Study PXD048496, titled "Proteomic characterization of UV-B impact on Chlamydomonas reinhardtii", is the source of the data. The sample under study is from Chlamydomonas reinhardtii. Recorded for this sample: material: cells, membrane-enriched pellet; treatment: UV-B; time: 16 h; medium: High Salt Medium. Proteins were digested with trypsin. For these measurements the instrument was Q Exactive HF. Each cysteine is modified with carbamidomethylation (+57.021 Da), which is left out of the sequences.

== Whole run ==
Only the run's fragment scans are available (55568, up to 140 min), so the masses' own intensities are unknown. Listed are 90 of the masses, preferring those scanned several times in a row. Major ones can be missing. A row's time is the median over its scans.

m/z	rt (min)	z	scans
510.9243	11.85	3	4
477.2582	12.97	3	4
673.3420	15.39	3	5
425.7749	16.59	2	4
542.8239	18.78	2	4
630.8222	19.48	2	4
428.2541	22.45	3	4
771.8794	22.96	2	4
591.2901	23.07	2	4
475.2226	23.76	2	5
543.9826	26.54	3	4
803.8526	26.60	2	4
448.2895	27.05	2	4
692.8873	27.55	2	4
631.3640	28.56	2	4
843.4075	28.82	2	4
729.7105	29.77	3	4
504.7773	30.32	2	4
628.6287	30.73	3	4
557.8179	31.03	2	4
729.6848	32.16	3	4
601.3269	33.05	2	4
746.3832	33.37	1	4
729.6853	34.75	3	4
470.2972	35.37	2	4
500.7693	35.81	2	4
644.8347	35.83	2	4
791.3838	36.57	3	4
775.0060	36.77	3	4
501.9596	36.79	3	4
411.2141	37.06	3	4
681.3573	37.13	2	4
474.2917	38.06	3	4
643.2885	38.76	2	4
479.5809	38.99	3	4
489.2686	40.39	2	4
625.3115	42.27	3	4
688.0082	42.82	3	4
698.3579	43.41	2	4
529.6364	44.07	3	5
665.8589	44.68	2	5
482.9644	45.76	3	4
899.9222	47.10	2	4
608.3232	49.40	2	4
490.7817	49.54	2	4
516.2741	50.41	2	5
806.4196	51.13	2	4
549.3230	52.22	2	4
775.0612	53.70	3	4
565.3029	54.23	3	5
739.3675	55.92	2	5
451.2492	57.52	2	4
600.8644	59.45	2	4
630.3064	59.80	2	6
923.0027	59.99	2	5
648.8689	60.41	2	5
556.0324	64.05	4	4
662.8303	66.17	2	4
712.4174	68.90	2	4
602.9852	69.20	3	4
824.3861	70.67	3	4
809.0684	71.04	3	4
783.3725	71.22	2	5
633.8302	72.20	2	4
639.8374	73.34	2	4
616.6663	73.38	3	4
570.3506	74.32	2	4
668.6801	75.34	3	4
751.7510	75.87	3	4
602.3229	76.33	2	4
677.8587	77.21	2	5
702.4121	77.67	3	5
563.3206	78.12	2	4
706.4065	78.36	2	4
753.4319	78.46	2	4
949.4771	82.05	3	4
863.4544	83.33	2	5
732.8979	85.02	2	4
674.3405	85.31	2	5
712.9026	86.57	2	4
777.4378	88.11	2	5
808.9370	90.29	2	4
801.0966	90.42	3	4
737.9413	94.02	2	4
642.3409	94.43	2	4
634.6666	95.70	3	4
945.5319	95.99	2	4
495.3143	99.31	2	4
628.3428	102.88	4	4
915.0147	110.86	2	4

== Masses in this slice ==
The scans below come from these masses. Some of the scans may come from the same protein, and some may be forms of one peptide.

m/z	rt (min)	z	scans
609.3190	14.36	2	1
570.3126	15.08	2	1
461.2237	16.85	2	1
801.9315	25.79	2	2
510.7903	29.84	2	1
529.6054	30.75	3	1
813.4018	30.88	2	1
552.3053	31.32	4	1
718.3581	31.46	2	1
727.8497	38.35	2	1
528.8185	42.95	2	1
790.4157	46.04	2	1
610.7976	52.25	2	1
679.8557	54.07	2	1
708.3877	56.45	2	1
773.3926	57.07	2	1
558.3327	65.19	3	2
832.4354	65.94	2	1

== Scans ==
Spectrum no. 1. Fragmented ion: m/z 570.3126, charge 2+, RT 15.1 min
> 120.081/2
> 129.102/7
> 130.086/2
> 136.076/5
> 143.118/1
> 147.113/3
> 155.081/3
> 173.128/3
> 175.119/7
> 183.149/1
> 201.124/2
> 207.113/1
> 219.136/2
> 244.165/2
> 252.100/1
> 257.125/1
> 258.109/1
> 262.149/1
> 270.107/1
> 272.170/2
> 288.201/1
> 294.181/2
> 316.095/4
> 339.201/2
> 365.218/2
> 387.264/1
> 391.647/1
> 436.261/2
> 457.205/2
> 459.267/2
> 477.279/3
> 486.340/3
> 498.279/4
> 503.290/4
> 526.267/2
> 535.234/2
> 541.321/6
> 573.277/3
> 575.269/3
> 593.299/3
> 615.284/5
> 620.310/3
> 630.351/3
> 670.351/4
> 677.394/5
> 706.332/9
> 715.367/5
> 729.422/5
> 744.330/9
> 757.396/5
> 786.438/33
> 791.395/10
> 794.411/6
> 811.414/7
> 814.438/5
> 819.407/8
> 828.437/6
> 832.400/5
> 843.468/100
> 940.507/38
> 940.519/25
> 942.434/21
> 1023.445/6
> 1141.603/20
Peak identities:
175.119,y1
288.201,y2
387.264,y3
486.340,y4
729.422,y7
365.218,y7^2
786.438,y8
843.468,y9
940.519,y10
Interpretation: GAAPGGGGEVVLR
Est. probability: 0.99
From: Uncharacterized protein (CHLRE_09g400367v5, A8J7U7)

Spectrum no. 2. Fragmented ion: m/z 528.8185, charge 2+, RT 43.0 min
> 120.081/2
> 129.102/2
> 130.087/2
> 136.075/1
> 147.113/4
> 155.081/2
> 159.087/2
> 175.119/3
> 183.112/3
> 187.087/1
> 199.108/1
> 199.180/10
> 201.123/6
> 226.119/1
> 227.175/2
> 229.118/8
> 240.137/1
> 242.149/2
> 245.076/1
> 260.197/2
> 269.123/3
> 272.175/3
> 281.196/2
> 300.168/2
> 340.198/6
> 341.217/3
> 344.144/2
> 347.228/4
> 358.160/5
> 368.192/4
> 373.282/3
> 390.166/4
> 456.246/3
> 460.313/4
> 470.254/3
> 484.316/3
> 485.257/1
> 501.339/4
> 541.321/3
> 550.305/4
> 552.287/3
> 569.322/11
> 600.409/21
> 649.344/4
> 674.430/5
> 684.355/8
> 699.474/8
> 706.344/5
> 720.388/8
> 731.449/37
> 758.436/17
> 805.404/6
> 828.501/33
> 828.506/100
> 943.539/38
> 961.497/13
Peak identities:
147.113,y1
260.197,y2
373.282,y3
501.339,y4
600.409,y5
699.474,y6
943.539,y8
229.118,b2
358.160,b3
684.355,b6
129.102,y1-18
130.087,y1-17
484.316,y4-17
201.123,a2
199.180,LI-28 internal
227.175,LI internal
242.149,QL internal
245.076,DE internal
341.217,VQL internal
344.144,DEV internal
456.246,EVVQ internal
Interpretation: LDEVVQLIK
Est. probability: 0.99
From: Threonylcarbamoyl-AMP synthase (CHLRE_01g015950v5, A8HPK7)

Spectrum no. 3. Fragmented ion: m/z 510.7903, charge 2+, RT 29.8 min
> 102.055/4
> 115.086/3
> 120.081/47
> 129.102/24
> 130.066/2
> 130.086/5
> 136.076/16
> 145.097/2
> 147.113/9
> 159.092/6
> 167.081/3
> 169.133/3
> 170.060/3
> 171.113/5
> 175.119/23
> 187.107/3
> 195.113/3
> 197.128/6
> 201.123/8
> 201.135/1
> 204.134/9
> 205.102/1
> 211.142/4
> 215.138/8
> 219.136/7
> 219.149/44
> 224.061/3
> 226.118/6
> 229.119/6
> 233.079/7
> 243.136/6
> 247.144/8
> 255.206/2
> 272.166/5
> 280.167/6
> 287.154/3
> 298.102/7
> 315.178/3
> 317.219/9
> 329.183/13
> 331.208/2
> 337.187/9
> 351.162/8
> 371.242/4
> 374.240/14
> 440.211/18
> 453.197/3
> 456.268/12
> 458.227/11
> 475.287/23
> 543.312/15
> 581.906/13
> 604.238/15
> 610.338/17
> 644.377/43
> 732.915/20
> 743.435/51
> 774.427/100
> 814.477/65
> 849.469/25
Peak identities:
147.113,y1
204.134,y2
317.219,y3
374.240,y4
475.287,y5
247.144,b2
129.102,y1-18
130.086,y1-17
187.107,y2-17
219.149,a2
329.183,GITG internal
102.055,immonium E
120.081,immonium F
Interpretation: FVEGITGLGK
Est. probability: 0.99
From: Uncharacterized protein (CHLRE_06g278203v5, A0A2K3DP46)

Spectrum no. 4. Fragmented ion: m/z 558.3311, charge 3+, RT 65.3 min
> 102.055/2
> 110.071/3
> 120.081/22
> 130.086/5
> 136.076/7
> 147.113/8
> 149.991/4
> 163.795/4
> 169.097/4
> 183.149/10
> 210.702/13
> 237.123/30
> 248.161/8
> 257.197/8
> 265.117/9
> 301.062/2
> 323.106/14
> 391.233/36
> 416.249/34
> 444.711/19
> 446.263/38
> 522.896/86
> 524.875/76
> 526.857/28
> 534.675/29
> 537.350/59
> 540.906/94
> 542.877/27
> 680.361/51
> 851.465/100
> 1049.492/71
Peak identities:
147.113,y1
248.161,y2
416.249,y4
537.350,b5
130.086,y1-17
120.081,immonium F
136.076,immonium Y
Interpretation: RLLPGPYTFVLPATK
Est. probability: 0.70
From: Threonylcarbamoyl-AMP synthase (CHLRE_01g015950v5, A8HPK7), if the peptide is right

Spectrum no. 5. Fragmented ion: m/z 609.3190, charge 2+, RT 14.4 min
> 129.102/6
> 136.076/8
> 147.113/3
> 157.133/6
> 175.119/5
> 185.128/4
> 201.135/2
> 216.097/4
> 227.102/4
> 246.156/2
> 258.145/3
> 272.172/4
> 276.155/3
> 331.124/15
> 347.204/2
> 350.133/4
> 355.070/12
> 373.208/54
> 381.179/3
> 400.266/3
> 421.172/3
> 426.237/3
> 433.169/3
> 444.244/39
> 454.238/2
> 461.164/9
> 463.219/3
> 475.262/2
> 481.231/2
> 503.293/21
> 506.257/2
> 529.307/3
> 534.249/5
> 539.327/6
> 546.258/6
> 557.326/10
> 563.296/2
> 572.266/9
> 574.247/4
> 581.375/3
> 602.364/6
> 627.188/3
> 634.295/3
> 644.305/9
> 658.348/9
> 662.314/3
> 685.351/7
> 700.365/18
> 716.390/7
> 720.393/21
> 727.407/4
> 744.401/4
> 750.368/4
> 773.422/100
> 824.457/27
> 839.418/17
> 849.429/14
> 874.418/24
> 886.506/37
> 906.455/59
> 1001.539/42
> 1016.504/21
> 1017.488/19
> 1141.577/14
Peak identities:
175.119,y1
246.156,y2
347.204,y3
503.293,y5
602.364,y6
773.422,y8
886.506,y9
1001.539,y10
216.097,b2
331.124,b3
258.145,GVT internal
Interpretation: TNDIGNVGVTAR via the M+1 peak
Est. probability: 0.99
From: Alanine--tRNA ligase (CHLRE_08g368900v5, A0A2K3DH31)

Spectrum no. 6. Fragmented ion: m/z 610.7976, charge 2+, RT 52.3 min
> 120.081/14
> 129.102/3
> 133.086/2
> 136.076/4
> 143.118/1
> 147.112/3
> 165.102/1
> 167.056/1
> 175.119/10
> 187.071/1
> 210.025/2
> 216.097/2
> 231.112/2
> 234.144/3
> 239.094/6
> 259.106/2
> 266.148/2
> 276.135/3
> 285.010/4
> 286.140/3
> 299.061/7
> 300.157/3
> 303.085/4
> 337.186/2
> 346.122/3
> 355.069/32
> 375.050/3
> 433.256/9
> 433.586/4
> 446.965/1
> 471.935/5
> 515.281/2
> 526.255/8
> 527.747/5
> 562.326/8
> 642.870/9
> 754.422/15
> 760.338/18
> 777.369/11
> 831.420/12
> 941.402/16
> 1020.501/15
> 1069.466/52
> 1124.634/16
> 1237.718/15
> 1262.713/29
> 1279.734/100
Peak identities:
147.112,y1
234.144,y2
526.255,y4
1020.501,y8
129.102,y1-18
120.081,immonium F
136.076,immonium Y
Interpretation: EAFLSFYESK
Est. probability: 0.75
From: Alanine--tRNA ligase (CHLRE_08g368900v5, A0A2K3DH31), if the peptide is right

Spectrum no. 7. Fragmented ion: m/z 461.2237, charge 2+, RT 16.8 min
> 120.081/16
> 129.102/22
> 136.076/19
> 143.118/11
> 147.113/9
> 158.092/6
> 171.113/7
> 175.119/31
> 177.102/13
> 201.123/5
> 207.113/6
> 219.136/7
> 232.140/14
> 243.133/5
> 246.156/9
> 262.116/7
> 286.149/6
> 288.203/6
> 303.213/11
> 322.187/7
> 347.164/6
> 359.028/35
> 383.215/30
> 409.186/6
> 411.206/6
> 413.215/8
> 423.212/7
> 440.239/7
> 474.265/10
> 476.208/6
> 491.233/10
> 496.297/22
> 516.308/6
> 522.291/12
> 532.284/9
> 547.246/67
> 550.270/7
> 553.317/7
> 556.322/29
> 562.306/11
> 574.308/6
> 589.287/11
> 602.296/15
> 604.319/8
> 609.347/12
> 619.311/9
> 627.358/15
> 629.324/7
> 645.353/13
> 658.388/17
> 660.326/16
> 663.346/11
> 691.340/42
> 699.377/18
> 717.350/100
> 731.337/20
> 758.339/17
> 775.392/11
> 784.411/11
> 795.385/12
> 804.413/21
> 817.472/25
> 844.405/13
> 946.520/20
Peak identities:
175.119,y1
232.140,y2
347.164,y3
476.208,y4
547.246,y5
660.326,y6
717.350,y7
262.116,b3
158.092,y1-17
177.102,a2
120.081,immonium F
Interpretation: GFGIAEDGR
Est. probability: 0.99
From: Pyruvate dehydrogenase E1 component subunit alpha (CHLRE_02g099850v5, A0A2K3E272)

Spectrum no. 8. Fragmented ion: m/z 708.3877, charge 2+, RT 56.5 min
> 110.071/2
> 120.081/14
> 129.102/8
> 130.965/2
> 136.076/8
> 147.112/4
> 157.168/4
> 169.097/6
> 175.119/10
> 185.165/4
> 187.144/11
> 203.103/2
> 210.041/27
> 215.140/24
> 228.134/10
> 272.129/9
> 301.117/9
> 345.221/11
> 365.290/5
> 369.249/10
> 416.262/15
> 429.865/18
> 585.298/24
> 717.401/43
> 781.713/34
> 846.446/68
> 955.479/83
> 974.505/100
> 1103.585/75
Peak identities:
175.119,y1
345.221,y3
416.262,y4
717.401,y7
846.446,y8
974.505,y9
215.140,b2
187.144,a2
228.134,VQ internal
Interpretation: TLVQQEMVAALGR
Est. probability: 0.99
From: Glutamyl-tRNA(Gln) amidotransferase subunit A, chloroplastic/mitochondrial (GATA, A8IIN4)

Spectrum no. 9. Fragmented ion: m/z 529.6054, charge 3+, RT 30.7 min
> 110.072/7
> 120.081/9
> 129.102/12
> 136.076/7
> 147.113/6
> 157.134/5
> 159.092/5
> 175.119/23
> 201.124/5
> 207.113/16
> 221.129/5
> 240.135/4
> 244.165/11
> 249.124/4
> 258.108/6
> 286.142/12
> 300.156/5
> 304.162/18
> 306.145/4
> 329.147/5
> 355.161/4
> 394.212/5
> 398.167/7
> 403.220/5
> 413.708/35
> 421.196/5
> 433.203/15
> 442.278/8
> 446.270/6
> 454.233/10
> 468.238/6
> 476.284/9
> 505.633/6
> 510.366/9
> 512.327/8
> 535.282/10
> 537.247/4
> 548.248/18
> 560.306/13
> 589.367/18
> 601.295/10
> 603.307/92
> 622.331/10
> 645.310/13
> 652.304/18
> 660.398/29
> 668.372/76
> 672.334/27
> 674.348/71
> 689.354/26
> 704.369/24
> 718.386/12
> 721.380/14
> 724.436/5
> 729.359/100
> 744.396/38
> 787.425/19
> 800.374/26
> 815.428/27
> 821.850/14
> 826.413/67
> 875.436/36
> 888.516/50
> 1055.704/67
Peak identities:
175.119,y1
304.162,y2
433.203,y3
603.307,y5
674.348,y6
787.425,y7
394.212,y7^2
800.374,b7
300.156,AVE internal
Interpretation: GQELKDELAAVEER
Est. probability: 0.90
From: serine--tRNA ligase (CHLRE_02g082877v5, A0A2K3E0P9)

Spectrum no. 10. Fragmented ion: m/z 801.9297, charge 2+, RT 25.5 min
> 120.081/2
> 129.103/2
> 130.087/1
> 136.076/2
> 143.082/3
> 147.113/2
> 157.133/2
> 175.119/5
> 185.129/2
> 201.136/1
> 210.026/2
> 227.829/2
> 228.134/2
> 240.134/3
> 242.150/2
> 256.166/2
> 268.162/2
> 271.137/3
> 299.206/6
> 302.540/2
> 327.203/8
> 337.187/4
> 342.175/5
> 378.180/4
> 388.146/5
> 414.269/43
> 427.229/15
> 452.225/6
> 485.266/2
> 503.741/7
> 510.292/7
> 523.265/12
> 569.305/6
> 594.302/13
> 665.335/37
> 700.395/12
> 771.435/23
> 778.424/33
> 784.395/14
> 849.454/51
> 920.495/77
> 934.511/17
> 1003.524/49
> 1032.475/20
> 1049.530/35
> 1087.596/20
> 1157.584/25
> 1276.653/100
Peak identities:
147.113,y1
414.269,y4
700.395,y7
771.435,y8
1049.530,y10
1276.653,y13
143.082,b2
327.203,b4
129.103,y1-18
130.087,y1-17
299.206,y3-18
594.302,y12-18^2
228.134,AGV internal
242.150,IAG internal
256.166,AAI internal
136.076,immonium Y
Interpretation: AAAIAGVDYASAQPAVK
Est. probability: 0.99
From: Alanine--tRNA ligase (CHLRE_08g368900v5, A0A2K3DH31)

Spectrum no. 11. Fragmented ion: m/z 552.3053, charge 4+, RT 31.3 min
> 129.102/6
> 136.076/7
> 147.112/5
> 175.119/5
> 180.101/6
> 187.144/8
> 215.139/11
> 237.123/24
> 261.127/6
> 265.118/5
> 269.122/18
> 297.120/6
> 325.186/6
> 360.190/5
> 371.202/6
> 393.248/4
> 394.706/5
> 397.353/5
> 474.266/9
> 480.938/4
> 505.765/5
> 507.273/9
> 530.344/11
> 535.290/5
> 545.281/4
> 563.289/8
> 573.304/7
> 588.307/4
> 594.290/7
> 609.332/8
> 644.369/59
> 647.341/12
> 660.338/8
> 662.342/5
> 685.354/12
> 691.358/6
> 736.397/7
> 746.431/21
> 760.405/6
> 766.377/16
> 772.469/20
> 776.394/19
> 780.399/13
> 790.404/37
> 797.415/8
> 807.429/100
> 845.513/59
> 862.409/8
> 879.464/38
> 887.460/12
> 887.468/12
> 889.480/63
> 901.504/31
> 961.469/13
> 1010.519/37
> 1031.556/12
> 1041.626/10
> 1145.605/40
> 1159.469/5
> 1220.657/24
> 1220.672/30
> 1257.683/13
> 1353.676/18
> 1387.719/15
Peak identities:
147.112,y1
1010.519,y10
505.765,y10^2
1220.657,y12
887.468,b8
129.102,y1-18
371.202,b7-18^2
647.341,b13-17^2
776.394,b15-17^2
Interpretation: VPNLTHPQVPIGGEEHAAVLK
Est. probability: 0.40
From: serine--tRNA ligase (CHLRE_02g082877v5, A0A2K3E0P9), if the peptide is right

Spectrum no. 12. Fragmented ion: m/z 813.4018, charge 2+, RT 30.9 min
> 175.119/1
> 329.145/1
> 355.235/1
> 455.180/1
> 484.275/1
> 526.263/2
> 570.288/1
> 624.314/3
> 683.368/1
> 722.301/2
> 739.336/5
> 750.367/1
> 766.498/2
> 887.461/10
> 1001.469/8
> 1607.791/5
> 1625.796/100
Peak identities:
175.119,y1
526.263,y4
887.461,y7
624.314,b5
739.336,b6
1001.469,b8
1625.796,precursor
Interpretation: (-17.03)-QLRQDDYVVSTYR
Est. probability: 0.90
From: Pyruvate dehydrogenase E1 component subunit alpha (CHLRE_02g099850v5, A0A2K3E272)

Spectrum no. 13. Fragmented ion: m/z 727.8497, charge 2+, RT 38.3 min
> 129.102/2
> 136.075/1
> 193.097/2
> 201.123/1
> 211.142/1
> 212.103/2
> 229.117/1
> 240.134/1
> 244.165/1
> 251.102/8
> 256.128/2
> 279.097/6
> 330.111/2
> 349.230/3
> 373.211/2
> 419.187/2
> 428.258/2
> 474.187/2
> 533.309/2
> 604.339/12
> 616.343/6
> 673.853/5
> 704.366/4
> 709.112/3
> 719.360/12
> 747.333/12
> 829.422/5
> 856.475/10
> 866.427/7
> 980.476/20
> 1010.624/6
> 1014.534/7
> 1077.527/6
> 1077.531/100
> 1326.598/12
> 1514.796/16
Peak identities:
533.309,y5
604.339,y6
719.360,y7
866.427,y8
980.476,y9
1077.531,y10
279.097,b2
251.102,a2
212.103,PN internal
136.075,immonium Y
Interpretation: DYVPNFDATAVSR
Est. probability: 0.99
From: Glutamyl-tRNA(Gln) amidotransferase subunit A, chloroplastic/mitochondrial (GATA, A8IIN4)

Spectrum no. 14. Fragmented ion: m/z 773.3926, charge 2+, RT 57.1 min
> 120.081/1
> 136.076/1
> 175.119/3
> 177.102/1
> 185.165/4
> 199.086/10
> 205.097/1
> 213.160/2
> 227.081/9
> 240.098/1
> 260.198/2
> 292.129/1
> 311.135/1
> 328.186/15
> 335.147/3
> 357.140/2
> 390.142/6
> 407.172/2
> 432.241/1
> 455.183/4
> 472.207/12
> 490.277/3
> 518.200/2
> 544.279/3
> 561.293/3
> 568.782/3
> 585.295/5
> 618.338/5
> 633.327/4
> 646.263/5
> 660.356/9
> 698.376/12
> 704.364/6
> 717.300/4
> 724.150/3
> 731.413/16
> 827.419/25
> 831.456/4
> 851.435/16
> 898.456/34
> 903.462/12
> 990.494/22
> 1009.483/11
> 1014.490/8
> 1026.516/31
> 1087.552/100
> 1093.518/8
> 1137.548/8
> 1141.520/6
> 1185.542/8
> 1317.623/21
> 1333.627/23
Peak identities:
175.119,y1
490.277,y4
618.338,y6
731.413,y7
903.462,y9
990.494,y10
1087.552,y11
544.279,y11^2
1333.627,y13
213.160,b2
328.186,b3
185.165,a2
357.140,PSGD internal
120.081,immonium F
Interpretation: VLDMPSGDLGAPAFR
Est. probability: 0.99
From: serine--tRNA ligase (CHLRE_02g082877v5, A0A2K3E0P9)

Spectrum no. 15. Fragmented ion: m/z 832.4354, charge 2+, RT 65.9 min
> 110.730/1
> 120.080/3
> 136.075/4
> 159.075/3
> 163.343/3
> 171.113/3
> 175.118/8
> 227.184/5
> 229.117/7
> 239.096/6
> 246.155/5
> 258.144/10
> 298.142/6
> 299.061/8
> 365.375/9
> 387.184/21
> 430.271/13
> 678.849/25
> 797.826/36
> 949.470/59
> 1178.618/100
Peak identities:
175.118,y1
246.155,y2
430.271,y4
1178.618,y10
159.075,b2
258.144,b3
387.184,b4
171.113,AV internal
229.117,VE internal
136.075,immonium Y
Interpretation: SAVEVTQQYLDAIAR
Est. probability: 0.99
From: Glutamyl-tRNA(Gln) amidotransferase subunit A, chloroplastic/mitochondrial (GATA, A8IIN4)

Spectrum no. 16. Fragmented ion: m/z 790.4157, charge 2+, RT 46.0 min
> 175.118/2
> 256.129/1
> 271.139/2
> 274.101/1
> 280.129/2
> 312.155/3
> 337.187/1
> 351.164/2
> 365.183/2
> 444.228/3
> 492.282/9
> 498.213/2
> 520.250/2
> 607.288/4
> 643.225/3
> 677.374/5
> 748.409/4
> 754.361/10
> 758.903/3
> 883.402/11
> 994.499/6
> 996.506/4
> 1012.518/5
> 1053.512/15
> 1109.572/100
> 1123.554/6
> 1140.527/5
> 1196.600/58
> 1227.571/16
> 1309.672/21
Peak identities:
175.118,y1
677.374,y6
748.409,y7
1012.518,y9
1109.572,y10
1196.600,y11
1309.672,y12
271.139,b3
994.499,y9-18
Interpretation: AAQLSPTYAFAVANR
Est. probability: 0.99
From: Uncharacterized protein (CHLRE_12g537550v5, A0A2K3D588)

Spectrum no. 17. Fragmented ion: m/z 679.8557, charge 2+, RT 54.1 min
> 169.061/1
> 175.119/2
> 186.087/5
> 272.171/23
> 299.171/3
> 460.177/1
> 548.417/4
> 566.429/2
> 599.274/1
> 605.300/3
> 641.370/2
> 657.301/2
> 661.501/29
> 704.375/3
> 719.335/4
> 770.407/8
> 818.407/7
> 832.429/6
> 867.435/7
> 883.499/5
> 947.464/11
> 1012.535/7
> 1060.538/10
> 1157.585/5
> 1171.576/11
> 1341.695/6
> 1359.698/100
Peak identities:
175.119,y1
272.171,y2
605.300,y5
704.375,y6
818.407,y7
947.464,y8
1060.538,y9
186.087,b2
299.171,b3
169.061,b2-17
Interpretation: GQLLENVFADPR
Est. probability: 0.99
From: Pyruvate dehydrogenase E1 component subunit alpha (CHLRE_02g099850v5, A0A2K3E272)

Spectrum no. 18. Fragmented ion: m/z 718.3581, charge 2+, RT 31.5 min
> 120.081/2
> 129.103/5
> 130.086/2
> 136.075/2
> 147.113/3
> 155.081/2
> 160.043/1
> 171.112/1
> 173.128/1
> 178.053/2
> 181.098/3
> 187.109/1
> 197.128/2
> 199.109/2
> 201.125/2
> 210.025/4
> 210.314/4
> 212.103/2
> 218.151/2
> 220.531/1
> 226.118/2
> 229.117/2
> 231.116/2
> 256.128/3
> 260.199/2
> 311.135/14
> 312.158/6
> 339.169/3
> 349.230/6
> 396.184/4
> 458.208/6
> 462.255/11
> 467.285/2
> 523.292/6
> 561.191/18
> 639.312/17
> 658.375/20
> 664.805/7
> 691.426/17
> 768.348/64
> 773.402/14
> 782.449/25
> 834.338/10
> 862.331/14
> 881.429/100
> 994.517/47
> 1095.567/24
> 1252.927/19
Peak identities:
639.312,y5
768.348,y6
881.429,y7
994.517,y8
1095.567,y9
155.081,GP internal
171.112,PT-28 internal
181.098,PT-18 internal
199.109,PT internal
256.128,GPT internal
136.075,immonium Y
Interpretation: GEGPTLIEAETYR
Est. probability: 0.90
From: Pyruvate dehydrogenase E1 component subunit alpha (CHLRE_02g099850v5, A0A2K3E272)

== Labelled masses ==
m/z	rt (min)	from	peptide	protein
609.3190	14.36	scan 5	TNDIGNVGVTAR via the M+1 peak	Alanine--tRNA ligase (A0A2K3DH31)
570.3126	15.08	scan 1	GAAPGGGGEVVLR	Uncharacterized protein (A8J7U7)
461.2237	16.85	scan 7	GFGIAEDGR	Pyruvate dehydrogenase E1 component subunit alpha (A0A2K3E272)
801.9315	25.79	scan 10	AAAIAGVDYASAQPAVK	Alanine--tRNA ligase (A0A2K3DH31)
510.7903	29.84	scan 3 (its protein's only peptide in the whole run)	FVEGITGLGK	Uncharacterized protein (A0A2K3DP46) (rests on one peptide)
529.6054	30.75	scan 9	GQELKDELAAVEER	serine--tRNA ligase (A0A2K3E0P9)
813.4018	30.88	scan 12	(-17.03)-QLRQDDYVVSTYR	Pyruvate dehydrogenase E1 component subunit alpha (A0A2K3E272)
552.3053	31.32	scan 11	VPNLTHPQVPIGGEEHAAVLK (only a guess)	serine--tRNA ligase (A0A2K3E0P9), if the peptide is right
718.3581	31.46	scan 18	GEGPTLIEAETYR	Pyruvate dehydrogenase E1 component subunit alpha (A0A2K3E272)
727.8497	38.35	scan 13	DYVPNFDATAVSR	GATA
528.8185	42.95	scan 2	LDEVVQLIK	Threonylcarbamoyl-AMP synthase (A8HPK7)
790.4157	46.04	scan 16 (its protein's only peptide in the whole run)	AAQLSPTYAFAVANR	Uncharacterized protein (A0A2K3D588) (rests on one peptide)
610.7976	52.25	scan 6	EAFLSFYESK (uncertain)	Alanine--tRNA ligase (A0A2K3DH31), if the peptide is right
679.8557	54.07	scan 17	GQLLENVFADPR	Pyruvate dehydrogenase E1 component subunit alpha (A0A2K3E272)
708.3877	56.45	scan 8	TLVQQEMVAALGR	GATA
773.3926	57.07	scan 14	VLDMPSGDLGAPAFR	serine--tRNA ligase (A0A2K3E0P9)
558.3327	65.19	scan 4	RLLPGPYTFVLPATK (uncertain)	Threonylcarbamoyl-AMP synthase (A8HPK7), if the peptide is right
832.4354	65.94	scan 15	SAVEVTQQYLDAIAR	GATA

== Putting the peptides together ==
- Scans 5 and 10: 2 peptides of Alanine--tRNA ligase (CHLRE_08g368900v5, A0A2K3DH31). These scans cover residues 137-148 and 332-348 of its 963 residues. Scan 6 may belong here too.
- Scans 7, 12, 17 and 18: 4 peptides of Pyruvate dehydrogenase E1 component subunit alpha (CHLRE_02g099850v5, A0A2K3E272). These scans cover residues 160-172, 346-358 and 430-450 of its 466 residues.
- Scans 8, 13 and 15: 3 peptides of Glutamyl-tRNA(Gln) amidotransferase subunit A, chloroplastic/mitochondrial (GATA, A8IIN4). These scans cover residues 50-64, 127-139 and 420-432 of its 533 residues.
- Scans 9 and 14: 2 peptides of serine--tRNA ligase (CHLRE_02g082877v5, A0A2K3E0P9). These scans cover residues 62-75 and 304-318 of its 674 residues. Scan 11 may belong here too.